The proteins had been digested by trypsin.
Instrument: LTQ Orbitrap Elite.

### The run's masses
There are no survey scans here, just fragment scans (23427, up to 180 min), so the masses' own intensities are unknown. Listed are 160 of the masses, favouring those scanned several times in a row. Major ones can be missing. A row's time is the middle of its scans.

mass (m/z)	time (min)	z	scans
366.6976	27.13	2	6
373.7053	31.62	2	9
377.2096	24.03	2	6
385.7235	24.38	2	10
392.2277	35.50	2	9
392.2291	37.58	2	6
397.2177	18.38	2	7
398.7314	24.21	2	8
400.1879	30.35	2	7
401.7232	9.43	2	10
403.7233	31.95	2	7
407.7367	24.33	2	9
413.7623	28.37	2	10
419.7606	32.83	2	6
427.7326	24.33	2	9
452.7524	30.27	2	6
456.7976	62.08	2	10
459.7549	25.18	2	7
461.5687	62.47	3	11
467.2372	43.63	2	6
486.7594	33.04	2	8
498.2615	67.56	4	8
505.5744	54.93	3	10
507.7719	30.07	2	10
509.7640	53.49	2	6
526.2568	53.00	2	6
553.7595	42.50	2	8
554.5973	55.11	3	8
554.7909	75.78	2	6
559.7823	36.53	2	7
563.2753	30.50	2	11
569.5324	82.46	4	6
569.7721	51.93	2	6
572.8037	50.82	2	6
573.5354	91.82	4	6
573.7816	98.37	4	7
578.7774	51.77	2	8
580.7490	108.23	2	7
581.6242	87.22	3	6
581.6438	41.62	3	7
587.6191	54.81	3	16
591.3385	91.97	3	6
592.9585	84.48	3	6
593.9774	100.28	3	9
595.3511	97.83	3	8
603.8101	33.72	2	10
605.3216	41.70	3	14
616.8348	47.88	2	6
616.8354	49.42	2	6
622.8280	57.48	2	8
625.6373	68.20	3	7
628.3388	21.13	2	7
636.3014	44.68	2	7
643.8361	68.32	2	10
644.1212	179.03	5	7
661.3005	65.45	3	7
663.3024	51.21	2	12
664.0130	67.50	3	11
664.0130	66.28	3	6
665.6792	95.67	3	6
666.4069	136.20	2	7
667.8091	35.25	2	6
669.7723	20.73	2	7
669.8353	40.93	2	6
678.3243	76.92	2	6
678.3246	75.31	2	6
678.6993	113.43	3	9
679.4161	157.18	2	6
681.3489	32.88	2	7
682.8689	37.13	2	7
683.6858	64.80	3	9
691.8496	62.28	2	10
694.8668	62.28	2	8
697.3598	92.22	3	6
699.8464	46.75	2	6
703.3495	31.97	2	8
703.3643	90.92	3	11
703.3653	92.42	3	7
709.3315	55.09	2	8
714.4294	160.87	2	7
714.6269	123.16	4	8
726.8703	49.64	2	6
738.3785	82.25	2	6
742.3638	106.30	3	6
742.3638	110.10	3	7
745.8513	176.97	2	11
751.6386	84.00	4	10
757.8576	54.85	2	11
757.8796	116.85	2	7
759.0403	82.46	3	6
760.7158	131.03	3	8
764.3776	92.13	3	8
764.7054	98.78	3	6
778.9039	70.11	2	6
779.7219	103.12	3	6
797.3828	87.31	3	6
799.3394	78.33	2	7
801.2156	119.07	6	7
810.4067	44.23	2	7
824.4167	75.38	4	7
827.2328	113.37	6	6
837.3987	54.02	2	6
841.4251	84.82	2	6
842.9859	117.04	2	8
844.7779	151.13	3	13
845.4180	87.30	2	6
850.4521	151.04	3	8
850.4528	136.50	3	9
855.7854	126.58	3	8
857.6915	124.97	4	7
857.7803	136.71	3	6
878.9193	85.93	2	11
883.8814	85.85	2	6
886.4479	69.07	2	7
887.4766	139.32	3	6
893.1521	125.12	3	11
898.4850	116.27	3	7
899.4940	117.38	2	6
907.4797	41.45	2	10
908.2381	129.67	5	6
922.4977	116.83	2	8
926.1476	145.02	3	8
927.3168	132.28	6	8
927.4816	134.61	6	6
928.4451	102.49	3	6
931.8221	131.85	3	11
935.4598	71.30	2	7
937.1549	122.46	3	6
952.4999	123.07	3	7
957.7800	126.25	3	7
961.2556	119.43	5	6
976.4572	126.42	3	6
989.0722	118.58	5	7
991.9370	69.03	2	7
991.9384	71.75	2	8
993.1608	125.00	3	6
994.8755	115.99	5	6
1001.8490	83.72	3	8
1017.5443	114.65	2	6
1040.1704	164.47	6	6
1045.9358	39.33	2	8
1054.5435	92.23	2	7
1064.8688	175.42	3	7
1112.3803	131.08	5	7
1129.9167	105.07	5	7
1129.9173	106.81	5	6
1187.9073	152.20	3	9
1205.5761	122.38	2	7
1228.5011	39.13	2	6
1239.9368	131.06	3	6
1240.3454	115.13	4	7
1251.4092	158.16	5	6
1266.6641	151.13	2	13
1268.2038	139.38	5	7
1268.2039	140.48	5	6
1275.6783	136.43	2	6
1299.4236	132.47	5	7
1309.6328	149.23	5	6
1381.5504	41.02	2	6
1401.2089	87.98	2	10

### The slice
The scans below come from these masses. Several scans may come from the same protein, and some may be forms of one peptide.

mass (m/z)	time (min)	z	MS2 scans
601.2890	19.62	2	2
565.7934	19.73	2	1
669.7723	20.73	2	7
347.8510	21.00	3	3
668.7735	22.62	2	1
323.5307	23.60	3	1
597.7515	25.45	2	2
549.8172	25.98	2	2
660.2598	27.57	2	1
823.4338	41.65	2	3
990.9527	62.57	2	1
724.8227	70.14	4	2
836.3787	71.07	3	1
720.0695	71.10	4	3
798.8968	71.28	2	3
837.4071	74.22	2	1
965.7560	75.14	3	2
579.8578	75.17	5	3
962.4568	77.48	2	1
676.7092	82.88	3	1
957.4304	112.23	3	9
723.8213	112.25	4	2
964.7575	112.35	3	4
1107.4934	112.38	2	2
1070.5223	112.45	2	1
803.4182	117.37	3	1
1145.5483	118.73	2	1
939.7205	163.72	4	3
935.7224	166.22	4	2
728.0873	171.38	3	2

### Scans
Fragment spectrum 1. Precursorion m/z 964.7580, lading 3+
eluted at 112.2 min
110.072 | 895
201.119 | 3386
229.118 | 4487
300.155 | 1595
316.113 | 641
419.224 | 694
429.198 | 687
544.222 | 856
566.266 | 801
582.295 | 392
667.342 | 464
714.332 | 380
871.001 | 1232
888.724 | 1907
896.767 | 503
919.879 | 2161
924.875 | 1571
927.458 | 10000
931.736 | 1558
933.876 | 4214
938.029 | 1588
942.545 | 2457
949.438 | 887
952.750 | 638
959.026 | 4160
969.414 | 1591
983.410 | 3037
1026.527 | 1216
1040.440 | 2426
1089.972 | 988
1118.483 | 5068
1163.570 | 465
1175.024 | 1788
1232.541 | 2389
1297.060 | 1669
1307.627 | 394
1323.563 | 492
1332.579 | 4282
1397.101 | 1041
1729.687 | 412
Fragment assignments: no assignments
Leading candidate: unknown

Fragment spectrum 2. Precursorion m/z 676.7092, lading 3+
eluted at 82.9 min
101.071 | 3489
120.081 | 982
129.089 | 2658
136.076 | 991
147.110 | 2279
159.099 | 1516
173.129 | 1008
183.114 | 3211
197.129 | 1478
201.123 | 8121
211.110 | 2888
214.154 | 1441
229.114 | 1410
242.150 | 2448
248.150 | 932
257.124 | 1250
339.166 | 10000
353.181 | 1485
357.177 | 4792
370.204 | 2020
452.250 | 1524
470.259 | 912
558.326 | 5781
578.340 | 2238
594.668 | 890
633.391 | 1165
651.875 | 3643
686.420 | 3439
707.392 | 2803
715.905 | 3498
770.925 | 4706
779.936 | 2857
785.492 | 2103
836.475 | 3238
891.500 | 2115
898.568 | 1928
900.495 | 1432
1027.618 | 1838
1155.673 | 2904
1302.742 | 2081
Fragment assignments: 101.07 (immonium Q); 120.08 (immonium F); 147.11 (y1); 201.12 (a2); 211.11 (b2-H2O); 214.15 (int(QL-CO)); 242.15 (int(QL)); 257.12 (int(QQ)); 339.17 (b3-H2O); 357.18 (b3); 452.25 (b4-H2O); 470.26 (b4); 558.33 (y6); 578.34 (y12²⁺); 651.88 (y13²⁺); 686.42 (y7); 707.39 (y14-NH3²⁺); 715.91 (y14²⁺); 770.93 (y15-H2O²⁺); 779.94 (y15²⁺); 785.49 (y8); 836.48 (y16²⁺); 891.50 (y17-H2O²⁺); 898.57 (y9); 900.50 (y17²⁺); 1027.62 (y10); 1155.67 (y12); 1302.74 (y13)
Leading candidate: EVQLQQFGAELVKPGASVK
Confidence: 0.75

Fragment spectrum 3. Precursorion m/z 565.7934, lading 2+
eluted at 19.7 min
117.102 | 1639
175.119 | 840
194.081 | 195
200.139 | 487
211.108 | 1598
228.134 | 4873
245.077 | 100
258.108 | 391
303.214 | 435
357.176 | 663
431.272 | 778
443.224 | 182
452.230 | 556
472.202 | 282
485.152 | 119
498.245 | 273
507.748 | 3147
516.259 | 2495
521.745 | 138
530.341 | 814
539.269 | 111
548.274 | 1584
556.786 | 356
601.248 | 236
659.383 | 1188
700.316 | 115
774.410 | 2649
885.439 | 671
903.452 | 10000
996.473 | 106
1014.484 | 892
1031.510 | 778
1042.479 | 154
Fragment assignments: 175.12 (y1); 200.14 (a2); 211.11 (b2-NH3); 228.13 (b2); 258.11 (int(QE)); 357.18 (b3); 443.22 (y7-H2O²⁺); 452.23 (y7²⁺); 507.75 (y8-NH3²⁺); 516.26 (y8²⁺); 556.79 (precursor-H2O²⁺); 774.41 (y6); 885.44 (y7-H2O); 903.45 (y7); 1014.48 (y8-NH3); 1031.51 (y8)
Leading candidate: VQELDKENR
Confidence: 0.75

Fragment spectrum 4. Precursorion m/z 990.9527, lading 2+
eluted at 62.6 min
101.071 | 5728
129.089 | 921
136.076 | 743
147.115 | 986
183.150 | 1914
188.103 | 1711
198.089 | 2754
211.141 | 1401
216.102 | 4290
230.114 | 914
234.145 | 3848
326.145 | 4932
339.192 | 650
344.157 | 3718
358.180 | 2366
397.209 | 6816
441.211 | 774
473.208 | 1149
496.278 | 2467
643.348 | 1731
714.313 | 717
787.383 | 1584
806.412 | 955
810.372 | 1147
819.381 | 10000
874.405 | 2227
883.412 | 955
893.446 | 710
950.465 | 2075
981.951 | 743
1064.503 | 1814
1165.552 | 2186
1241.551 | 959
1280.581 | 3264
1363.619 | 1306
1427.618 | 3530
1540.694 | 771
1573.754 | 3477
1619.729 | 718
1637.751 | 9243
Fragment assignments: 101.07 (immonium Q); 136.08 (immonium Y); 147.12 (y1); 188.10 (a2); 198.09 (b2-H2O); 230.11 (int(TQ)); 234.15 (y2); 326.15 (b3-H2O); 344.16 (b3); 358.18 (int(PIM[Oxidation])); 397.21 (y3); 441.21 (b4); 473.21 (int(PIM[Oxidation]N[Deamidated])); 496.28 (y4); 643.35 (y5); 714.31 (y12²⁺); 787.38 (y14-CH4SO²⁺); 806.41 (y6); 810.37 (y14-H2O²⁺); 819.38 (y14²⁺); 874.41 (y15-H2O²⁺); 883.41 (y15²⁺); 893.45 (y7); 950.47 (y8); 981.95 (precursor-H2O²⁺); 1064.50 (y9); 1165.55 (y10); 1280.58 (y11); 1363.62 (y12-CH4SO); 1427.62 (y12); 1540.69 (y13); 1573.75 (y14-CH4SO); 1637.75 (y14)
Leading candidate: NTQPIM[Oxidation]N[Deamidated]TNGSYFVYSK
Confidence: 0.99

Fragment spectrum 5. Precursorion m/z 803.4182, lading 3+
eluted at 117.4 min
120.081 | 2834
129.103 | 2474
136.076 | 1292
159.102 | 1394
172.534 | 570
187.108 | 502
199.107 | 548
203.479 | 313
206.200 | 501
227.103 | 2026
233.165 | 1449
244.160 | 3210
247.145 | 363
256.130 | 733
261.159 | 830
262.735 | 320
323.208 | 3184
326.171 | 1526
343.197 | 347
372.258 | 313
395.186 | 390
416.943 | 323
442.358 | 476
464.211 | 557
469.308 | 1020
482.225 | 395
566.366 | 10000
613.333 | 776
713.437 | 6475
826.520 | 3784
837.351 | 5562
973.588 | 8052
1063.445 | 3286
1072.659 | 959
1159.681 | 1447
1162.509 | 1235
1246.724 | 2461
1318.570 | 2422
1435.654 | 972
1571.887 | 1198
Fragment assignments: 120.08 (immonium F); 129.10 (y1-H2O); 187.11 (int(VS)); 199.11 (int(PE-CO)); 227.10 (int(PE)); 233.17 (int(FI-CO)); 247.15 (int(VF)); 261.16 (int(FI)); 323.21 (int(PPK)); 326.17 (int(VPE)); 372.26 (y3); 469.31 (y4); 566.37 (y5); 713.44 (y6); 826.52 (y7); 837.35 (b7); 973.59 (y8); 1063.45 (b9); 1072.66 (y9); 1159.68 (y10); 1162.51 (b10); 1246.72 (y11); 1318.57 (b12-H2O); 1435.65 (b13); 1571.89 (y14)
Leading candidate: KPC[Methylthio]IC[Methylthio]TVPEVSSVFIFPPKPK
Confidence: 0.90

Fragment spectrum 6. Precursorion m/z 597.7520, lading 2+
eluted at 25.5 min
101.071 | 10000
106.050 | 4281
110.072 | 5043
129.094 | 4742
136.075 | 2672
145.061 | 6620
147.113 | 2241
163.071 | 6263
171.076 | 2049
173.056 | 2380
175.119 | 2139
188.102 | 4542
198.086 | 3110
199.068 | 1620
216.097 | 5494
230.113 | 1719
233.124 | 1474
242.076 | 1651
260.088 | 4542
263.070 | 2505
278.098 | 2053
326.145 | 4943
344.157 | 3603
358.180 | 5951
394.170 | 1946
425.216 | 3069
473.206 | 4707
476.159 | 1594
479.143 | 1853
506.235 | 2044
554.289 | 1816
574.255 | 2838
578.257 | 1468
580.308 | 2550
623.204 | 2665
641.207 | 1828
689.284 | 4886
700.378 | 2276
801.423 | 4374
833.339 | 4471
Fragment assignments: 101.07 (immonium Q); 106.05 (y1); 145.06 (y2-H2O); 163.07 (y2); 173.06 (int(DG)); 188.10 (a2); 198.09 (b2-H2O); 216.10 (b2); 230.11 (int(TQ)); 260.09 (y3-H2O); 263.07 (int(M[Oxidation]D)); 278.10 (y3); 326.15 (b3-H2O); 344.16 (b3); 358.18 (int(PIM[Oxidation])); 473.21 (int(PIM[Oxidation]D)); 476.16 (y5-H2O); 479.14 (int(M[Oxidation]DTD)); 554.29 (b5); 574.26 (int(PIM[Oxidation]DT)); 623.20 (y6-H2O); 641.21 (y6); 689.28 (int(PIM[Oxidation]DTD)); 833.34 (y8-H2O)
Leading candidate: NTQPIM[Oxidation]DTDGS
Confidence: 0.98

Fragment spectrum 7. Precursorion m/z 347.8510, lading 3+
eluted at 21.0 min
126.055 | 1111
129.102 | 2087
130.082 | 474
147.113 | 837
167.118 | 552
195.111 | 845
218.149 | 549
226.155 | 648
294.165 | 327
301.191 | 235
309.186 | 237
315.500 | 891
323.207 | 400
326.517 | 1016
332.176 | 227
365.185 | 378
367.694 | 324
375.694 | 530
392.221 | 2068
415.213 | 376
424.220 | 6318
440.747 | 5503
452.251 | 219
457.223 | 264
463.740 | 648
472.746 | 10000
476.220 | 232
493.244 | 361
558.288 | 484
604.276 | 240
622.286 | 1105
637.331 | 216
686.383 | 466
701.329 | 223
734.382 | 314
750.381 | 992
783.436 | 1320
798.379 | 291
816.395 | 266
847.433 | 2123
Fragment assignments: 129.10 (y1-H2O); 147.11 (y1); 167.12 (a2); 195.11 (b2); 218.15 (y2); 226.16 (int(PK)); 315.50 (y8³⁺); 323.21 (int(PPK)); 326.52 (precursor-CH4SO³⁺); 365.19 (y3); 375.69 (y6²⁺); 392.22 (y7-CH4SO²⁺); 415.21 (y7-H2O²⁺); 424.22 (y7²⁺); 440.75 (y8-CH4SO²⁺); 452.25 (int(PPKE)); 463.74 (y8-H2O²⁺); 472.75 (y8²⁺); 476.22 (y4-NH3); 493.24 (y4); 558.29 (y5-CH4SO); 604.28 (y5-H2O); 622.29 (y5); 686.38 (y6-CH4SO); 701.33 (int(PKEQM[Oxidation]A)); 750.38 (y6); 783.44 (y7-CH4SO); 847.43 (y7)
Leading candidate: PPPKEQM[Oxidation]AK
Confidence: 0.99

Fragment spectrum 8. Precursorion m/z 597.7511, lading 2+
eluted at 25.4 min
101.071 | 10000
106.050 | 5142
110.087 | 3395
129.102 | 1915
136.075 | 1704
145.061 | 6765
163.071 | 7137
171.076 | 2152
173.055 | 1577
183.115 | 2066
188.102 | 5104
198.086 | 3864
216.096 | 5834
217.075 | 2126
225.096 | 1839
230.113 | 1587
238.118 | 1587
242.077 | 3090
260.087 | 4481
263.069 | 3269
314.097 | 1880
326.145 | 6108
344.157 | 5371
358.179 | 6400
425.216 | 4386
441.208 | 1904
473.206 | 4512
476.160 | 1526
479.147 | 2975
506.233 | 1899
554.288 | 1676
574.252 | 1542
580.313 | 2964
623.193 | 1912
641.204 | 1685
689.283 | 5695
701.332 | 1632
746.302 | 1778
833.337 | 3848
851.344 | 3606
The same precursor as scan 6 and at about the same time. Recurring here: scan 6's b2, b3, b5, y1, y2 and y6.
Fragment assignments: 101.07 (immonium Q); 106.05 (y1); 145.06 (y2-H2O); 163.07 (y2); 173.06 (int(DG)); 188.10 (a2); 198.09 (b2-H2O); 216.10 (b2); 230.11 (int(TQ)); 260.09 (y3-H2O); 263.07 (int(M[Oxidation]D)); 326.15 (b3-H2O); 344.16 (b3); 358.18 (int(PIM[Oxidation])); 441.21 (b4); 473.21 (int(PIM[Oxidation]D)); 476.16 (y5-H2O); 479.15 (int(M[Oxidation]DTD)); 554.29 (b5); 574.25 (int(PIM[Oxidation]DT)); 623.19 (y6-H2O); 641.20 (y6); 689.28 (int(PIM[Oxidation]DTD)); 701.33 (b6); 833.34 (y8-H2O); 851.34 (y8)
Leading candidate: NTQPIM[Oxidation]DTDGS
Confidence: 0.99

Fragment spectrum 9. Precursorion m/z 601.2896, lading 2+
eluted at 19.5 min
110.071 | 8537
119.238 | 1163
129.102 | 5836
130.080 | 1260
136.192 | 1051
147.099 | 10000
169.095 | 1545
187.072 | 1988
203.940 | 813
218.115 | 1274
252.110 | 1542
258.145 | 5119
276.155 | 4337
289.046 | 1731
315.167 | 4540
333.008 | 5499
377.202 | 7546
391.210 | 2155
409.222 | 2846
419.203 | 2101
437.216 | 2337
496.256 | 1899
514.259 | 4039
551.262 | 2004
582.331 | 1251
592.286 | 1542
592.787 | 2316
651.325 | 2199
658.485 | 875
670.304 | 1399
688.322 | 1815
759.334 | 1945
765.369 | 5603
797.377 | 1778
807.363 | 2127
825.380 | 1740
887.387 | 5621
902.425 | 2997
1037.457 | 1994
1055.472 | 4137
Fragment assignments: 110.07 (immonium H); 129.10 (y1-H2O); 187.07 (b2); 252.11 (int(HN)); 258.15 (y2-H2O); 276.16 (y2); 377.20 (y3); 409.22 (a4); 419.20 (b4-H2O); 437.22 (b4); 496.26 (y4-H2O); 514.26 (y4); 551.26 (b5); 592.29 (precursor-H2O²⁺); 592.79 (precursor-NH3²⁺); 651.33 (y5); 670.30 (b6-H2O); 688.32 (b6); 765.37 (y6); 807.36 (b7-H2O); 825.38 (b7); 902.43 (y7); 1037.46 (b9-H2O); 1055.47 (b9)
Leading candidate: EGLHNHHTEK
Confidence: 0.99

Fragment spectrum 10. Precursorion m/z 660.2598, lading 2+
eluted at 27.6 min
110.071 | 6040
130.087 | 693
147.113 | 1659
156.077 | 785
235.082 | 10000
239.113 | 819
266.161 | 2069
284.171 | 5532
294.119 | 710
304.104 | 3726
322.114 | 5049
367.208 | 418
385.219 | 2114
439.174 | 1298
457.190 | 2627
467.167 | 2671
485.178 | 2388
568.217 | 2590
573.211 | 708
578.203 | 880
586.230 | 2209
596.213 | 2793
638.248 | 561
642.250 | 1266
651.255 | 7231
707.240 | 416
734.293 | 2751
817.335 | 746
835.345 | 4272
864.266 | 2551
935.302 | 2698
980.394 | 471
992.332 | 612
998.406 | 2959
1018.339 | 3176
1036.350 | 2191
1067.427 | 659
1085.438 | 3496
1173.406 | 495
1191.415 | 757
Fragment assignments: 110.07 (immonium H); 130.09 (y1-NH3); 147.11 (y1); 235.08 (b2); 239.11 (int(TH)); 266.16 (y2-H2O); 284.17 (y2); 294.12 (a3); 304.10 (b3-H2O); 322.11 (b3); 367.21 (y3-H2O); 385.22 (y3); 467.17 (b4-H2O); 485.18 (b4); 568.22 (b5-H2O); 578.20 (b10-H2O²⁺); 586.23 (b5); 651.26 (precursor-H2O²⁺); 734.29 (y6); 817.34 (y7-H2O); 835.35 (y7); 864.27 (b7); 935.30 (b8); 980.39 (y8-H2O); 998.41 (y8); 1018.34 (b9-H2O); 1036.35 (b9); 1067.43 (y9-H2O); 1085.44 (y9); 1173.41 (b10)
Leading candidate: HN[Ammonia-loss]SYTC[Methylthio]EATHK
Confidence: 0.75

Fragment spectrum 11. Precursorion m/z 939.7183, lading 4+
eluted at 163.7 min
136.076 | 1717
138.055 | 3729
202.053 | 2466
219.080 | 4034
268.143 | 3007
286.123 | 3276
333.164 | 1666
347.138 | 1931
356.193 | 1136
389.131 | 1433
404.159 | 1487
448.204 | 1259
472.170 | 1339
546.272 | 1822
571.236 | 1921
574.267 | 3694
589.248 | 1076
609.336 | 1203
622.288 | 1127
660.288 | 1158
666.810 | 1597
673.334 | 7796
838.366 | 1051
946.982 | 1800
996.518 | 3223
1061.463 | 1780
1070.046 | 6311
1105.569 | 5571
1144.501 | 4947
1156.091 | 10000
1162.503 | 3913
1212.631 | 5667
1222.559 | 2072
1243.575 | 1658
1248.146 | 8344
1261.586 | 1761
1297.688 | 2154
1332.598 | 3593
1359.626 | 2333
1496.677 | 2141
Fragment assignments: 219.08 (b2); 347.14 (b3); 356.19 (int(QGGL)); 389.13 (int(GSDE)); 404.16 (b4); 448.20 (y4); 546.27 (a6); 574.27 (b6); 609.34 (b7-CH4SO); 673.33 (b7); 838.37 (y7); 946.98 (y17²⁺); 996.52 (y18²⁺); 1061.46 (b11); 1070.05 (y19²⁺); 1105.57 (y20²⁺); 1144.50 (b12-H2O); 1156.09 (y21²⁺); 1162.50 (b12); 1212.63 (y22²⁺); 1222.56 (y11); 1243.58 (b13-H2O); 1248.15 (y23²⁺); 1261.59 (b13); 1297.69 (y24²⁺); 1332.60 (b14); 1359.63 (y12); 1496.68 (y13)
Leading candidate: AM[Oxidation]QGGLVGSDETVALTAFVVIALHHGLDVFQDDDAK
Confidence: 0.99

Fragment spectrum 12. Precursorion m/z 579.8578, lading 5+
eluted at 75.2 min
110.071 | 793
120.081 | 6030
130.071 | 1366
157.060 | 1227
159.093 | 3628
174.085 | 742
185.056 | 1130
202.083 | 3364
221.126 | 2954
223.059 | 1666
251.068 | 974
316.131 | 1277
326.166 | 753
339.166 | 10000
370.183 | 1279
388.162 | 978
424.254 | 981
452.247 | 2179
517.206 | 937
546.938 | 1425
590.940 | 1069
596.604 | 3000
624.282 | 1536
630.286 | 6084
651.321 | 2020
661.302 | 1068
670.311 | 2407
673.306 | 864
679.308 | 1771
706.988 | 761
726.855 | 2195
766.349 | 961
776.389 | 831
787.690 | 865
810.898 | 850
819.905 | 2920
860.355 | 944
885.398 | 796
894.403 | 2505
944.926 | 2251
Fragment assignments: 110.07 (immonium H); 120.08 (immonium F); 130.07 (y2-NH3²⁺); 159.09 (immonium W); 174.09 (a2); 185.06 (b2-NH3); 202.08 (b2); 316.13 (int(WE)); 326.17 (y5²⁺); 388.16 (b3); 517.21 (b4); 546.94 (y14³⁺); 596.60 (y15³⁺); 630.29 (y16³⁺); 651.32 (y5); 661.30 (y11-H2O²⁺); 670.31 (y11²⁺); 679.31 (y17³⁺); 726.86 (y12²⁺); 766.35 (y6); 776.39 (y13²⁺); 810.90 (y14-H2O²⁺); 819.91 (y14²⁺); 860.36 (b8); 885.40 (y7-H2O); 894.40 (y15²⁺); 944.93 (y16²⁺)
Leading candidate: SNWEAGNTFTC[Methylthio]SVLHEGLHN[Deamidated]HHTEK
Confidence: 0.98

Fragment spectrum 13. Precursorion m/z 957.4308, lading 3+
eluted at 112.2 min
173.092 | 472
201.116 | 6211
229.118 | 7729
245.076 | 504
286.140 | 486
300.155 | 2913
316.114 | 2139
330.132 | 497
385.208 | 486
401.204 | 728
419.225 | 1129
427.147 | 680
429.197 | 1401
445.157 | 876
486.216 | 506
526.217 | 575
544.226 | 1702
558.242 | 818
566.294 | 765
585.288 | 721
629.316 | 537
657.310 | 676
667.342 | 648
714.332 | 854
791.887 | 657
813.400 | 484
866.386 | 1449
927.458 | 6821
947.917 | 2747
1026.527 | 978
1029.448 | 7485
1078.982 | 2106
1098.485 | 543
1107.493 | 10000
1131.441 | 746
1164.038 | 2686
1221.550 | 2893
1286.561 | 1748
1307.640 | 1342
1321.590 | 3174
Fragment assignments: 173.09 (y4-NH3²⁺); 229.12 (b2); 245.08 (int(ED)); 286.14 (int(DLG)); 300.16 (b3); 316.11 (int(AED)); 330.13 (int(EAE)); 385.21 (int(DLGV)); 401.20 (a4); 419.23 (y5); 429.20 (b4); 445.16 (int(EAED)); 526.22 (b5-H2O); 544.23 (b5); 566.29 (y6); 629.32 (a6); 657.31 (b6); 667.34 (y7); 714.33 (b7); 791.89 (y15²⁺); 813.40 (b8); 866.39 (y16²⁺); 927.46 (y9); 947.92 (y17²⁺); 1026.53 (y10); 1029.45 (y18²⁺); 1078.98 (y19²⁺); 1098.49 (y20-H2O²⁺); 1107.49 (y20²⁺); 1164.04 (y21²⁺); 1221.55 (y22²⁺); 1307.64 (y13); 1321.59 (y24²⁺)
Leading candidate: VEAEDLGVYYC[Methylthio]FQGSHVPYTFGGGTK
Confidence: 0.99

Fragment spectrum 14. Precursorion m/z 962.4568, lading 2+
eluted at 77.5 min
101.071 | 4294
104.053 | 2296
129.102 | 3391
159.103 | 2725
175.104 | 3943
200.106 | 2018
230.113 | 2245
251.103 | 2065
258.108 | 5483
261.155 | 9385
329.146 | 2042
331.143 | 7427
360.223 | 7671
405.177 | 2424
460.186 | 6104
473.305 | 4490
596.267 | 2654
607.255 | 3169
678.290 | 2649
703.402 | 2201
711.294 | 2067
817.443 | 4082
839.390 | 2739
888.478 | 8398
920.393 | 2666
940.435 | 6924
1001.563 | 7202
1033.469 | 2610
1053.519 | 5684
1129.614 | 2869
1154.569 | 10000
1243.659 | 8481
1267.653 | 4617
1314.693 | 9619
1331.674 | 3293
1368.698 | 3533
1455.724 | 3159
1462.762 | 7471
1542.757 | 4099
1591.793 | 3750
Fragment assignments: 104.05 (immonium M); 251.10 (b2); 596.27 (y4); 711.29 (y5); 839.39 (y6); 940.44 (y7); 1053.52 (y8); 1154.57 (y9); 1267.65 (y10); 1368.70 (y11); 1455.72 (y12); 1542.76 (y13)
Leading candidate: YSMSSTLTLTKDEYER
Confidence: 0.99

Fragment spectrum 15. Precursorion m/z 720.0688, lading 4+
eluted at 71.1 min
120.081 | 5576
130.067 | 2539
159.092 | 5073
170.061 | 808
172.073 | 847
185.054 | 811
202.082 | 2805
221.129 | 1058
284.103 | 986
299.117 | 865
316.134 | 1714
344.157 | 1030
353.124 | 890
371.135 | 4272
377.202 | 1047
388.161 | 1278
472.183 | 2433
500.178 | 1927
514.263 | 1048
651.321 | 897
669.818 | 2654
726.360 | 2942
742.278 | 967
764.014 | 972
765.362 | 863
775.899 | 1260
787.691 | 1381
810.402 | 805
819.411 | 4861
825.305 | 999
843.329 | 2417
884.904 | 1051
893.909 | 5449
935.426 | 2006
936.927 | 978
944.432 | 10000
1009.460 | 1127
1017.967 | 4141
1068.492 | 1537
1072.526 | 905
Fragment assignments: 120.08 (immonium F); 130.07 (y2-NH3²⁺); 159.09 (immonium W); 185.05 (b2-NH3); 202.08 (b2); 371.14 (b3-NH3); 377.20 (y3); 388.16 (b3); 500.18 (b4-NH3); 514.26 (y4); 651.32 (y5); 669.82 (y11²⁺); 726.36 (y12²⁺); 742.28 (b7); 764.01 (y20³⁺); 765.36 (y6); 775.90 (y13²⁺); 787.69 (y21³⁺); 810.40 (y14-H2O²⁺); 819.41 (y14²⁺); 843.33 (b8); 884.90 (y15-H2O²⁺); 893.91 (y15²⁺); 935.43 (y16-H2O²⁺); 944.43 (y16²⁺); 1009.46 (y17-NH3²⁺); 1017.97 (y17²⁺); 1068.49 (y18²⁺); 1072.53 (y9)
Leading candidate: SNWEAGN[Ammonia-loss]TFTC[Methylthio]SVLHEGLHNHHTEK
Confidence: 0.40
Alternative assignments: SN[Ammonia-loss]WEAGNTFTC[Methylthio]SVLHEGLHNHHTEK (confidence 0.15)
These differ only in where the modification sits.

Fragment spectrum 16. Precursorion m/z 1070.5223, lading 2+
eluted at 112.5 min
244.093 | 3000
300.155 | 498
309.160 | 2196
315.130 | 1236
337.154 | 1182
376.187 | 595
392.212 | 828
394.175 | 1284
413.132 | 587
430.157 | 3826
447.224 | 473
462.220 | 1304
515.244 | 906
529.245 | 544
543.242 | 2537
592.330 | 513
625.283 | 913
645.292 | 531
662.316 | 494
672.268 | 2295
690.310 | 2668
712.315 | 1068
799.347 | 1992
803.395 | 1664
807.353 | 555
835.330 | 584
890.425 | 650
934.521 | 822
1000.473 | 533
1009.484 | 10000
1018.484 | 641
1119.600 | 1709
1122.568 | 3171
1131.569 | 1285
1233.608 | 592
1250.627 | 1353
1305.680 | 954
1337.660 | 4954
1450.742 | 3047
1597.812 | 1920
Fragment assignments: no assignments
Leading candidate: unknown

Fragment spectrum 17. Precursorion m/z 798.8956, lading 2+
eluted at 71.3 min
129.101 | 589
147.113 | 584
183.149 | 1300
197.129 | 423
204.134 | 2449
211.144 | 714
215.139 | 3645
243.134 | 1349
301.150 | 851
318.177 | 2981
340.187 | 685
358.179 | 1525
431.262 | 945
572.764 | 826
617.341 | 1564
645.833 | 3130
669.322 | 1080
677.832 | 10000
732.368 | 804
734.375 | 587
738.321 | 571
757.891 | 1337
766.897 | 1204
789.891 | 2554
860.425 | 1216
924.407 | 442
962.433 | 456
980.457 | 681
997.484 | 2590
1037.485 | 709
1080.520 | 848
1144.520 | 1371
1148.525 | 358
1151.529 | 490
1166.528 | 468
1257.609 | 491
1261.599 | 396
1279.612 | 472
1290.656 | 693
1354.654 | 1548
Fragment assignments: 129.10 (y1-H2O); 147.11 (y1); 183.15 (int(LP-CO)); 204.13 (y2); 211.14 (int(LP)); 215.14 (a2); 243.13 (b2); 301.15 (y3-NH3); 318.18 (y3); 340.19 (b3); 358.18 (int(PIM[Oxidation])); 431.26 (y4); 572.76 (y9²⁺); 617.34 (y5); 645.83 (y11-CH4SO²⁺); 669.32 (y11-NH3²⁺); 677.83 (y11²⁺); 732.37 (y6); 734.38 (y12²⁺); 738.32 (int(PIM[Oxidation]HQD)); 766.90 (precursor-CH4SO²⁺); 789.89 (precursor-H2O²⁺); 860.43 (y7); 962.43 (b8-H2O); 980.46 (b8); 997.48 (y8); 1080.52 (y9-CH4SO); 1144.52 (y9); 1148.53 (b9-H2O); 1166.53 (b9); 1257.61 (y10); 1261.60 (b10-H2O); 1279.61 (b10); 1290.66 (y11-CH4SO); 1354.65 (y11)
Leading candidate: ELPIM[Oxidation]HQDWLNGK
Confidence: 0.99

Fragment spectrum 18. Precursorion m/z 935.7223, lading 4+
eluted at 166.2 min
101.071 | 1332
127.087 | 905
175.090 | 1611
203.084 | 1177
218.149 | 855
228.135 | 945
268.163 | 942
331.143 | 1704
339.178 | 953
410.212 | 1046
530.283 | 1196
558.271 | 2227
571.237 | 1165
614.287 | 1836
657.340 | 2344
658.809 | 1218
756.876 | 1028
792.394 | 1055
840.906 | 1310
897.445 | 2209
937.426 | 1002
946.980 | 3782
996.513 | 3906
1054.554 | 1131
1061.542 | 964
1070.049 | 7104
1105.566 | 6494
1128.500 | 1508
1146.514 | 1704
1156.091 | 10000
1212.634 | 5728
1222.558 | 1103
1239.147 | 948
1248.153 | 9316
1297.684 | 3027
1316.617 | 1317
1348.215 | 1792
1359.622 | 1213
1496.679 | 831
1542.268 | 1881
Compared with scan 11, the neutral mass is about 15.98 Da lighter. Recurring here: scan 11's y17²⁺, y18²⁺, y19²⁺, y20²⁺, y21²⁺, y22²⁺, y23²⁺ and y24²⁺. Shifted by that mass: scan 11's b6 to 558.27, b7 to 657.34, b12 to 1146.51, b14 to 1316.62.
Fragment assignments: 101.07 (immonium Q); 175.09 (a2); 203.08 (b2); 218.15 (y2); 228.14 (int(GGL)); 331.14 (b3); 558.27 (b6); 657.34 (b7); 840.91 (y15²⁺); 897.45 (y16²⁺); 937.43 (y8); 946.98 (y17²⁺); 996.51 (y18²⁺); 1061.54 (y30³⁺); 1070.05 (y19²⁺); 1105.57 (y20²⁺); 1128.50 (b12-H2O); 1146.51 (b12); 1156.09 (y21²⁺); 1212.63 (y22²⁺); 1222.56 (y11); 1239.15 (y23-H2O²⁺); 1248.15 (y23²⁺); 1297.68 (y24²⁺); 1316.62 (b14); 1348.22 (y25²⁺); 1359.62 (y12); 1496.68 (y13); 1542.27 (y29²⁺)
Leading candidate: AMQGGLVGSDETVALTAFVVIALHHGLDVFQDDDAK
Confidence: 0.99

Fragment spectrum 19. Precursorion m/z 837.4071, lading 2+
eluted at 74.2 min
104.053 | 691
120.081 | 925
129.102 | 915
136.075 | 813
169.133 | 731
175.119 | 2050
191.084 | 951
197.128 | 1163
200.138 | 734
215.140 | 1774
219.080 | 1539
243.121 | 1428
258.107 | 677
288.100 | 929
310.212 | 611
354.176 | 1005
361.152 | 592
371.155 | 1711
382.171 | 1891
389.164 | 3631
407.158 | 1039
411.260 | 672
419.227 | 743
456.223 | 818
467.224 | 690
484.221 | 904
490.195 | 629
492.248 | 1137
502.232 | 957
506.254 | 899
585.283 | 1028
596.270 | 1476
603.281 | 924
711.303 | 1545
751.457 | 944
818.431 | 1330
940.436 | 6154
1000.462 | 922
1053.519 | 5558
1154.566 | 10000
Against scan 14, this peptide measures about 250.10 Da lighter. Shared peaks include scan 14's y4, y7, y8 and y9.
Fragment assignments: 104.05 (immonium M); 136.08 (immonium Y); 175.12 (y1); 191.08 (a2); 197.13 (int(TL-H2O)); 215.14 (int(TL)); 219.08 (b2); 288.10 (b3-H2O); 407.16 (b4); 467.22 (y3); 502.23 (b5-H2O); 596.27 (y4); 603.28 (b6-H2O); 940.44 (y7); 1053.52 (y8); 1154.57 (y9)
Leading candidate: MSSTLTLTKDEYER
Confidence: 0.99

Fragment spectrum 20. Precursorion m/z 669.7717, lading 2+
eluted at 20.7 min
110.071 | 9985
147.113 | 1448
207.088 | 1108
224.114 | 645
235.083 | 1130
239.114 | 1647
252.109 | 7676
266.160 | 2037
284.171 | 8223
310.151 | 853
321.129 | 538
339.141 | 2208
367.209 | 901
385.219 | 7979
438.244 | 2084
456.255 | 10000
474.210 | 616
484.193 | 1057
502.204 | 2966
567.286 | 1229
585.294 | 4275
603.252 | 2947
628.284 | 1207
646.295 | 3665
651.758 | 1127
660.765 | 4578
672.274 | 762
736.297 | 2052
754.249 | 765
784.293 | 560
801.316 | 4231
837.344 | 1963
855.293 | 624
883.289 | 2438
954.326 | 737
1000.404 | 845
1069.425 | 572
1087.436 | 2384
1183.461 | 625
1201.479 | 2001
Fragment assignments: 110.07 (immonium H); 147.11 (y1); 224.11 (a2); 235.08 (b2-NH3); 239.11 (int(TH)); 252.11 (b2); 266.16 (y2-H2O); 284.17 (y2); 310.15 (int(ATH)); 321.13 (b3-H2O); 339.14 (b3); 367.21 (y3-H2O); 385.22 (y3); 438.24 (y4-H2O); 456.26 (y4); 474.21 (a4); 484.19 (b4-H2O); 502.20 (b4); 567.29 (y5-H2O); 585.29 (y5); 603.25 (b5); 660.77 (precursor-H2O²⁺); 736.30 (y6); 754.25 (b6); 837.34 (y7); 855.29 (a7); 883.29 (b7); 954.33 (b8); 1000.40 (y8); 1069.43 (y9-H2O); 1087.44 (y9); 1183.46 (y10-H2O); 1201.48 (y10)
Leading candidate: HNSYTC[Trioxidation]EATHK
Confidence: 0.90

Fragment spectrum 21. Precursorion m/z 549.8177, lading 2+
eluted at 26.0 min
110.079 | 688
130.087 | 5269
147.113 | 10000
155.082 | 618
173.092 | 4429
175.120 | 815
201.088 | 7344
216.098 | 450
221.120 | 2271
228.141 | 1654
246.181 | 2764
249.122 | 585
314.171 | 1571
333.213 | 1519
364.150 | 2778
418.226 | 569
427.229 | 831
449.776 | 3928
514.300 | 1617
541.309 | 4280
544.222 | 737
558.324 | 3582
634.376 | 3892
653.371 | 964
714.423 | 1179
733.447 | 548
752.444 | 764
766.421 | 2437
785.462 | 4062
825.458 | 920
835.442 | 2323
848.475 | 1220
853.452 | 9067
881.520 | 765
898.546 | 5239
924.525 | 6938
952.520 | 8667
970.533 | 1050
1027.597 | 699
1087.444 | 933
Fragment assignments: 130.09 (y1-NH3); 147.11 (y1); 155.08 (int(PG)); 173.09 (a2); 201.09 (b2); 216.10 (int(GAS)); 246.18 (y2); 314.17 (b3); 333.21 (y3); 418.23 (b9-H2O²⁺); 427.23 (b9²⁺); 449.78 (y9²⁺); 514.30 (y10²⁺); 541.31 (b5); 558.32 (y6); 714.42 (y7); 766.42 (b8); 785.46 (y8); 825.46 (a9); 835.44 (b9-H2O); 853.45 (b9); 881.52 (y9-NH3); 898.55 (y9); 924.53 (a10); 952.52 (b10); 1027.60 (y10)
Leading candidate: AELARPGASVK
Confidence: 0.99

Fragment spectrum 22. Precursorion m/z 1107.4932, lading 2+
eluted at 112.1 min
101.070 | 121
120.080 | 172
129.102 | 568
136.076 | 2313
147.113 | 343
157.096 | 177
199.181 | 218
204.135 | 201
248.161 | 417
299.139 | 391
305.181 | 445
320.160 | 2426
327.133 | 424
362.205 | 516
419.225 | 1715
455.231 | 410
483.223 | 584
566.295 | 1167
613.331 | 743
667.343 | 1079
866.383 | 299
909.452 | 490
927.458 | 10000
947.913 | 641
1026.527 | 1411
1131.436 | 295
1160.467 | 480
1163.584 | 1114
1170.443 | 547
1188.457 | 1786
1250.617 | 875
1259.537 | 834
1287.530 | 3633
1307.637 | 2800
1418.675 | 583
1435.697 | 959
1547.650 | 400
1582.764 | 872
Compared with scan 13, this peptide measures about 656.30 Da lighter. Recurring here: that scan's y5, y6, y7, y9, y10, y13, y16²⁺ and y17²⁺. Moved by the same mass: that scan's b8 to 157.10 (b2 here).
Fragment assignments: 101.07 (immonium Q); 120.08 (immonium F); 129.10 (a2); 136.08 (immonium Y); 147.11 (y1); 157.10 (b2); 248.16 (y2); 299.14 (int(YY-CO)); 305.18 (y3); 320.16 (b3); 327.13 (int(YY)); 362.21 (y4); 419.23 (y5); 455.23 (a4); 483.22 (b4); 566.30 (y6); 667.34 (y7); 866.38 (y16²⁺); 909.45 (y9-H2O); 927.46 (y9); 947.91 (y17²⁺); 1026.53 (y10); 1160.47 (a10); 1163.58 (y11); 1170.44 (b10-H2O); 1188.46 (b10); 1250.62 (y12); 1259.54 (a11); 1287.53 (b11); 1307.64 (y13); 1418.68 (y14-NH3); 1435.70 (y14); 1547.65 (b13); 1582.76 (y15)
Leading candidate: GVYYC[Methylthio]FQGSHVPYTFGGGTK
Confidence: 0.99

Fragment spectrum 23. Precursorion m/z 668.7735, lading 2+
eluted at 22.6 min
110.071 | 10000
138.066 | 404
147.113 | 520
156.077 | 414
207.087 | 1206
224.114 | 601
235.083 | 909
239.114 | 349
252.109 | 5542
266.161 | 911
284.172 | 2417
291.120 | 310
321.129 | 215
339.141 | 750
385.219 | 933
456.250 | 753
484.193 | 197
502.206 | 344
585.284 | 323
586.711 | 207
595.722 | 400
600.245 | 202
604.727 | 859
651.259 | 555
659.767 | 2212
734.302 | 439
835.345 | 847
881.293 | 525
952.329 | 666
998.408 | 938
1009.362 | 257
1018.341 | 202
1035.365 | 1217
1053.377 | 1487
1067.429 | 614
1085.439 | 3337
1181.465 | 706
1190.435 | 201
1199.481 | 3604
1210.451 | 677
Relative to scan 20, this peptide measures about 2.00 Da lighter. Recurring here: that scan's b2, b3, b4, y1, y2 and y3. Moved by the same mass: scan 20's b7 to 881.29, b8 to 952.33, y6 to 734.30, y7 to 835.35, y8 to 998.41.
Fragment assignments: 110.07 (immonium H); 147.11 (y1); 224.11 (a2); 235.08 (b2-NH3); 239.11 (int(TH)); 252.11 (b2); 266.16 (y2-H2O); 284.17 (y2); 321.13 (b3-H2O); 339.14 (b3); 385.22 (y3); 484.19 (b4-H2O); 502.21 (b4); 586.71 (b10-H2O²⁺); 595.72 (b10²⁺); 600.25 (y10²⁺); 659.77 (precursor-H2O²⁺); 734.30 (y6); 835.35 (y7); 881.29 (b7); 952.33 (b8); 998.41 (y8); 1035.37 (b9-H2O); 1053.38 (b9); 1067.43 (y9-H2O); 1085.44 (y9); 1181.47 (y10-H2O); 1190.44 (b10); 1199.48 (y10)
Leading candidate: HNSYTC[Methylthio]EATHK
Confidence: 0.99

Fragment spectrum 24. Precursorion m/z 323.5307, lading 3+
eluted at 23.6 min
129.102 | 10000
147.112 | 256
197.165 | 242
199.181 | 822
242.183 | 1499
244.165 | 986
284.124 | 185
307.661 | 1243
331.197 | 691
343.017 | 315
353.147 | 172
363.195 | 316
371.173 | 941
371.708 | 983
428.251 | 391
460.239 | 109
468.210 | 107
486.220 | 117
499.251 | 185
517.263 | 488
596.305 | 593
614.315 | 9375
Fragment assignments: 129.10 (y1-H2O); 147.11 (y1); 242.18 (b2); 307.66 (y6²⁺); 468.21 (int(PPSDA)); 499.25 (y5-H2O); 517.26 (y5); 596.31 (y6-H2O); 614.32 (y6)
Leading candidate: KIIPPSDAK
Confidence: 0.99

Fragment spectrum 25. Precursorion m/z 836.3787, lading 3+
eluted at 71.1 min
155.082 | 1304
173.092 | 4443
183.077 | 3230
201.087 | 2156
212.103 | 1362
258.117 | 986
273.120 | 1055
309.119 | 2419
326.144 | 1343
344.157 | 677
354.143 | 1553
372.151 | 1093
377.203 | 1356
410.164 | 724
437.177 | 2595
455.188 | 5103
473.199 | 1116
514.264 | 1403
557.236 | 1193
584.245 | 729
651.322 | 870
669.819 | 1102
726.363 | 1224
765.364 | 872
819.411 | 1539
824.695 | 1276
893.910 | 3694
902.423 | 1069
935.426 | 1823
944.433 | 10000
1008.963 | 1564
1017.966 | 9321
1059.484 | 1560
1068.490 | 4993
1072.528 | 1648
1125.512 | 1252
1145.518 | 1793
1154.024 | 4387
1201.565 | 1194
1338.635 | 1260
Against scan 9, the neutral mass is about 1305.55 Da heavier. Shared peaks include that scan's y3, y4, y5, y6 and y7.
Fragment assignments: 173.09 (a2); 183.08 (b2-H2O); 201.09 (b2); 273.12 (int(GNT)); 344.16 (a4); 354.14 (b4-H2O); 372.15 (b4); 377.20 (y3); 455.19 (b5-H2O); 473.20 (b5); 514.26 (y4); 651.32 (y5); 669.82 (y11²⁺); 726.36 (y12²⁺); 765.36 (y6); 819.41 (y14²⁺); 893.91 (y15²⁺); 902.42 (y7); 935.43 (y16-H2O²⁺); 944.43 (y16²⁺); 1008.96 (y17-H2O²⁺); 1017.97 (y17²⁺); 1059.48 (y18-H2O²⁺); 1068.49 (y18²⁺); 1072.53 (y9); 1125.51 (y19²⁺); 1145.52 (y20-NH3²⁺); 1154.02 (y20²⁺); 1201.57 (y10); 1338.64 (y11)
Leading candidate: EAGNTFTC[Methylthio]SVLHEGLHNHHTEK
Confidence: 0.99

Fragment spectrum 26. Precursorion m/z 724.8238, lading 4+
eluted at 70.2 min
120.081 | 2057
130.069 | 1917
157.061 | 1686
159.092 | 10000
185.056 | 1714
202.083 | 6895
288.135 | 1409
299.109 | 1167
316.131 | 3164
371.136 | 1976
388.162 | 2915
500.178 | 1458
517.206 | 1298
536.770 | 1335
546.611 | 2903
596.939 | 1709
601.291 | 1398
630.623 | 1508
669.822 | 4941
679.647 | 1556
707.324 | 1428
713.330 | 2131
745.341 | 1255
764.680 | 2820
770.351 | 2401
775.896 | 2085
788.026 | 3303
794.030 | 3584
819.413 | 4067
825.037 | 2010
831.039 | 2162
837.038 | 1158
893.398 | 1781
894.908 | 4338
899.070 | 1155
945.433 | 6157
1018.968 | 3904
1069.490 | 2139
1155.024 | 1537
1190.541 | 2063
Against scan 12, this peptide measures about 1.01 Da heavier. Shared peaks include that scan's b2, b3 and b4. Shifted by that mass, divided by the ion's charge: that scan's y15²⁺ to 894.91, y15³⁺ to 596.94, y16²⁺ to 945.43, y16³⁺ to 630.62, y17³⁺ to 679.65.
Fragment assignments: 120.08 (immonium F); 130.07 (y2-NH3²⁺); 159.09 (immonium W); 185.06 (b2-NH3); 202.08 (b2); 288.14 (int(WE-CO)); 316.13 (int(WE)); 371.14 (b3-NH3); 388.16 (b3); 500.18 (b4-NH3); 517.21 (b4); 536.77 (y9²⁺); 546.61 (y14³⁺); 596.94 (y15³⁺); 601.29 (y10²⁺); 630.62 (y16³⁺); 669.82 (y11²⁺); 679.65 (y17³⁺); 713.33 (y18³⁺); 770.35 (y20³⁺); 775.90 (y13²⁺); 794.03 (y21³⁺); 819.41 (y14²⁺); 837.04 (y22³⁺); 894.91 (y15²⁺); 899.07 (y23³⁺); 945.43 (y16²⁺); 1018.97 (y17²⁺); 1069.49 (y18²⁺); 1155.02 (y20²⁺); 1190.54 (y21²⁺)
Leading candidate: SNWEAGNTFTC[Trioxidation]SVLHEGLHNHHTEK
Confidence: 0.90

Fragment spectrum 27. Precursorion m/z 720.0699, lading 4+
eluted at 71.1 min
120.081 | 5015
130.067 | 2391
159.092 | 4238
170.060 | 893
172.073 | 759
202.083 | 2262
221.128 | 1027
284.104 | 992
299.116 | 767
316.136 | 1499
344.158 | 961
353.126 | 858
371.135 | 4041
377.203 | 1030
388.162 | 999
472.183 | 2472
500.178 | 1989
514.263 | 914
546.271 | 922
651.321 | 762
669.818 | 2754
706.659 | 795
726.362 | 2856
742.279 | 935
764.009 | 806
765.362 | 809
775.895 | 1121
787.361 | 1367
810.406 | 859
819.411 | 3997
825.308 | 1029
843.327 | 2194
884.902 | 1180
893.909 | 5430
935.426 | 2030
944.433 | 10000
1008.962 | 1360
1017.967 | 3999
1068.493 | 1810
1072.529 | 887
Fragment assignments: 120.08 (immonium F); 130.07 (y2-NH3²⁺); 159.09 (immonium W); 202.08 (b2); 371.14 (b3-NH3); 377.20 (y3); 388.16 (b3); 500.18 (b4-NH3); 514.26 (y4); 651.32 (y5); 669.82 (y11²⁺); 726.36 (y12²⁺); 742.28 (b7); 764.01 (y20³⁺); 765.36 (y6); 775.90 (y13²⁺); 810.41 (y14-H2O²⁺); 819.41 (y14²⁺); 843.33 (b8); 884.90 (y15-H2O²⁺); 893.91 (y15²⁺); 935.43 (y16-H2O²⁺); 944.43 (y16²⁺); 1008.96 (y17-H2O²⁺); 1017.97 (y17²⁺); 1068.49 (y18²⁺); 1072.53 (y9)
Leading candidate: SNWEAGN[Ammonia-loss]TFTC[Methylthio]SVLHEGLHNHHTEK
Confidence: 0.25
Alternative assignments: SN[Ammonia-loss]WEAGNTFTC[Methylthio]SVLHEGLHNHHTEK (confidence 0.20)
These differ only in where the modification sits.

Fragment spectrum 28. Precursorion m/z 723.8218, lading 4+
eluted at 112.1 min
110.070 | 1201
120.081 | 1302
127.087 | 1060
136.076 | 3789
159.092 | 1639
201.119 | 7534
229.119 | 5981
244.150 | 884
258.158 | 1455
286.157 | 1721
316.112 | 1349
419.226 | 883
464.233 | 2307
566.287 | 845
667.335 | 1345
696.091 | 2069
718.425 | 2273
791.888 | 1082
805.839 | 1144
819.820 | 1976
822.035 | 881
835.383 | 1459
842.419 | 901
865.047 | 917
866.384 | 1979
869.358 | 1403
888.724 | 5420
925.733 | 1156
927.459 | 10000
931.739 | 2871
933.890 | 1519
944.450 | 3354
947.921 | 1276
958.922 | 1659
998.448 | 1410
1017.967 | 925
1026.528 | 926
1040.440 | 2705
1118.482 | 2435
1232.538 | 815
Relative to scan 13, the neutral mass is about 21.99 Da heavier. Recurring here: that scan's b2, y5, y9, y10, y15²⁺, y16²⁺ and y17²⁺. Moved by the same mass, divided by the ion's charge: scan 13's b8 to 835.38, y22²⁺ to 1232.54.
Fragment assignments: 110.07 (immonium H); 120.08 (immonium F); 136.08 (immonium Y); 229.12 (b2); 419.23 (y5); 464.23 (y9²⁺); 791.89 (y15²⁺); 822.04 (y22³⁺); 835.38 (b8); 865.05 (y23³⁺); 866.38 (y16²⁺); 888.72 (y24³⁺); 927.46 (y9); 931.74 (y25³⁺); 947.92 (y17²⁺); 998.45 (b9); 1026.53 (y10); 1232.54 (y22²⁺)
Leading candidate: VEAEDLGVYYC[Methylthio]FQGSHVPYTFGGGTK, carrying a sodium ion in place of a proton (+21.982 Da) at an undetermined site
Confidence: 0.90

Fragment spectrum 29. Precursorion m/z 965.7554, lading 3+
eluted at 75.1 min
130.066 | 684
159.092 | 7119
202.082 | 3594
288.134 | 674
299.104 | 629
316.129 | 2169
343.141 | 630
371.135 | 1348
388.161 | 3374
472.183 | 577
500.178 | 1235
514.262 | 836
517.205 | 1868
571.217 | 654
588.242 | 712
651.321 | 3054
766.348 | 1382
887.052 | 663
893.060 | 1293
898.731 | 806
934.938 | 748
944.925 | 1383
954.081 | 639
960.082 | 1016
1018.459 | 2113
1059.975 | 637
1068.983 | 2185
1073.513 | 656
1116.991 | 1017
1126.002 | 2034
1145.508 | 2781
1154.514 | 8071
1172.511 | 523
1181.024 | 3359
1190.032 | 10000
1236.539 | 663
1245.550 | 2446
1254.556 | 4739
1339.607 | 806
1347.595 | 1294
Same neutral mass as scan 12, in a different charge state and at about the same time. The peaks in common include that scan's b2, b3, b4, y5, y6 and y16²⁺.
Fragment assignments: 130.07 (y2-NH3²⁺); 159.09 (immonium W); 202.08 (b2); 288.13 (int(WE-CO)); 316.13 (int(WE)); 371.14 (b3-NH3); 388.16 (b3); 500.18 (b4-NH3); 514.26 (y4); 517.21 (b4); 571.22 (b5-NH3); 588.24 (b5); 651.32 (y5); 766.35 (y6); 898.73 (y23³⁺); 944.93 (y16²⁺); 960.08 (precursor-NH3³⁺); 1018.46 (y17²⁺); 1059.98 (y18-H2O²⁺); 1068.98 (y18²⁺); 1073.51 (y9); 1116.99 (y19-H2O²⁺); 1126.00 (y19²⁺); 1145.51 (y20-H2O²⁺); 1154.51 (y20²⁺); 1181.02 (y21-H2O²⁺); 1190.03 (y21²⁺); 1245.55 (y22-H2O²⁺); 1254.56 (y22²⁺); 1339.61 (y11); 1347.60 (y23²⁺)
Leading candidate: SNWEAGNTFTC[Methylthio]SVLHEGLHN[Deamidated]HHTEK
Confidence: 0.98

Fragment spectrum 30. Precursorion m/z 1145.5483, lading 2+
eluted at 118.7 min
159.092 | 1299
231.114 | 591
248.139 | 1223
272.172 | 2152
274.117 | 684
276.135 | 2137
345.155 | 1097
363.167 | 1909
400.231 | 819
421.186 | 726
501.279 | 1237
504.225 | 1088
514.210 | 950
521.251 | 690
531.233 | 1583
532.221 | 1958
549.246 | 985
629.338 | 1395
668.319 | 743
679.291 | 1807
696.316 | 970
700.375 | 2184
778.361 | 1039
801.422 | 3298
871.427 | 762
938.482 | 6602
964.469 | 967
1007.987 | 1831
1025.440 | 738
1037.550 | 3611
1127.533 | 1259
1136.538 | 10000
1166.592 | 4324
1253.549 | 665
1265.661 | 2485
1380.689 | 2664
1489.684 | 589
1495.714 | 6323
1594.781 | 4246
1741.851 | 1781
Fragment assignments: 159.09 (immonium W); 248.14 (a2); 272.17 (y2); 274.12 (int(SW)); 276.14 (b2); 345.16 (b3-H2O); 363.17 (b3); 400.23 (y3); 421.19 (int(FSW)); 501.28 (y4); 521.25 (a4); 531.23 (b4-H2O); 532.22 (b4-NH3); 549.25 (b4); 629.34 (y5); 668.32 (a5); 679.29 (b5-NH3); 696.32 (b5); 700.38 (y6); 778.36 (b6-NH3); 801.42 (y7); 871.43 (y15²⁺); 938.48 (y8); 964.47 (y16²⁺); 1007.99 (y17²⁺); 1025.44 (b8); 1037.55 (y9); 1136.54 (precursor-H2O²⁺); 1166.59 (y10); 1253.55 (b10); 1265.66 (y11); 1380.69 (y12); 1489.68 (b12); 1495.71 (y13); 1594.78 (y14); 1741.85 (y15)
Leading candidate: QFSWFVDDVEVHTAQTQPR
Confidence: 0.99

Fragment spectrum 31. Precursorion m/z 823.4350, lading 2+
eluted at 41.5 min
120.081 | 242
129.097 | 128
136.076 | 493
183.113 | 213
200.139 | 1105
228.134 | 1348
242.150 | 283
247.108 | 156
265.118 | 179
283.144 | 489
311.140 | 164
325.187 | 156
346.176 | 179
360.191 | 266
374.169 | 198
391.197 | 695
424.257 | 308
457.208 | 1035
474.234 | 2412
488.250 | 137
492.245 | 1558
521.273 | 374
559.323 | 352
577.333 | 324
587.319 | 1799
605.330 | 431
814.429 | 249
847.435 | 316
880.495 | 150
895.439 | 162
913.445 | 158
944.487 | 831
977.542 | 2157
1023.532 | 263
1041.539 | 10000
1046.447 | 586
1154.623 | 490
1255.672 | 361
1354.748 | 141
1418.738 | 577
Fragment assignments: 136.08 (immonium Y); 200.14 (a2); 228.13 (b2); 247.11 (int(YT-H2O)); 265.12 (int(YT)); 374.17 (b3-NH3); 391.20 (b3); 474.23 (b4-H2O); 492.25 (b4); 521.27 (y9²⁺); 577.33 (a5); 587.32 (b5-H2O); 605.33 (b5); 814.43 (precursor-H2O²⁺); 847.44 (y7); 880.50 (y8-CH4SO); 944.49 (y8); 977.54 (y9-CH4SO); 1023.53 (y9-H2O); 1041.54 (y9); 1154.62 (y10); 1255.67 (y11); 1418.74 (y12)
Leading candidate: QVYTIPPPKEQM[Oxidation]AK
Confidence: 0.85

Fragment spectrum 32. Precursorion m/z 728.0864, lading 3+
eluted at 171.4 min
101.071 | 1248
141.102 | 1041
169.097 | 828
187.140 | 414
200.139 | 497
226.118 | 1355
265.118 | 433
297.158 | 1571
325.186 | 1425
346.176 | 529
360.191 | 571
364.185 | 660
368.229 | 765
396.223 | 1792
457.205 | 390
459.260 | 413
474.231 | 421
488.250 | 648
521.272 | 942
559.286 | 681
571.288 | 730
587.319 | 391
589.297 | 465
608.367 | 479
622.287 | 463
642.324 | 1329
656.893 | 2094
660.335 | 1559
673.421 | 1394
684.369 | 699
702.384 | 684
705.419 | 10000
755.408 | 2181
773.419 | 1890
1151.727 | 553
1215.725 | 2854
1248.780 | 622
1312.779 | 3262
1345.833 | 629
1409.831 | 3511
Fragment assignments: no assignments
Leading candidate: none found

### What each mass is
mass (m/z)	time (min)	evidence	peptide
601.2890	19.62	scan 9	EGLHNHHTEK
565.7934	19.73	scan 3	VQELDKENR (uncertain)
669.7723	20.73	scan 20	HNSYTC[Trioxidation]EATHK
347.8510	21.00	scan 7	PPPKEQM[Oxidation]AK
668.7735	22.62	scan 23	HNSYTC[Methylthio]EATHK
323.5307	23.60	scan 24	KIIPPSDAK
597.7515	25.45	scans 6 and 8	NTQPIM[Oxidation]DTDGS
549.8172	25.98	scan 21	AELARPGASVK
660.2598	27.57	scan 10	HN[Ammonia-loss]SYTC[Methylthio]EATHK (uncertain)
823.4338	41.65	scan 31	QVYTIPPPKEQM[Oxidation]AK
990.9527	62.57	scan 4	NTQPIM[Oxidation]N[Deamidated]TNGSYFVYSK
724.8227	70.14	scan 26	SNWEAGNTFTC[Trioxidation]SVLHEGLHNHHTEK
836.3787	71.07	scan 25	EAGNTFTC[Methylthio]SVLHEGLHNHHTEK
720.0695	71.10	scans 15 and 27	SNWEAGN[Ammonia-loss]TFTC[Methylthio]SVLHEGLHNHHTEK (only a guess)
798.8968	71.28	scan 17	ELPIM[Oxidation]HQDWLNGK
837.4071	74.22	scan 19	MSSTLTLTKDEYER
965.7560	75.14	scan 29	SNWEAGNTFTC[Methylthio]SVLHEGLHN[Deamidated]HHTEK
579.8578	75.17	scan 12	SNWEAGNTFTC[Methylthio]SVLHEGLHN[Deamidated]HHTEK
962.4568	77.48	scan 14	YSMSSTLTLTKDEYER
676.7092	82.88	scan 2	EVQLQQFGAELVKPGASVK (uncertain)
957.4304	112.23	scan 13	VEAEDLGVYYC[Methylthio]FQGSHVPYTFGGGTK
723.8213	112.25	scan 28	VEAEDLGVYYC[Methylthio]FQGSHVPYTFGGGTK and a sodium ion in place of a proton (+21.982 Da), position not fixed by the fragments
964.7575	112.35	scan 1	unknown
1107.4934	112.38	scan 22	GVYYC[Methylthio]FQGSHVPYTFGGGTK
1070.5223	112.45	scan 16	unknown
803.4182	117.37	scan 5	KPC[Methylthio]IC[Methylthio]TVPEVSSVFIFPPKPK
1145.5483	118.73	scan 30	QFSWFVDDVEVHTAQTQPR
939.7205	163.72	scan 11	AM[Oxidation]QGGLVGSDETVALTAFVVIALHHGLDVFQDDDAK
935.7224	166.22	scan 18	AMQGGLVGSDETVALTAFVVIALHHGLDVFQDDDAK
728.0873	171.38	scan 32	unknown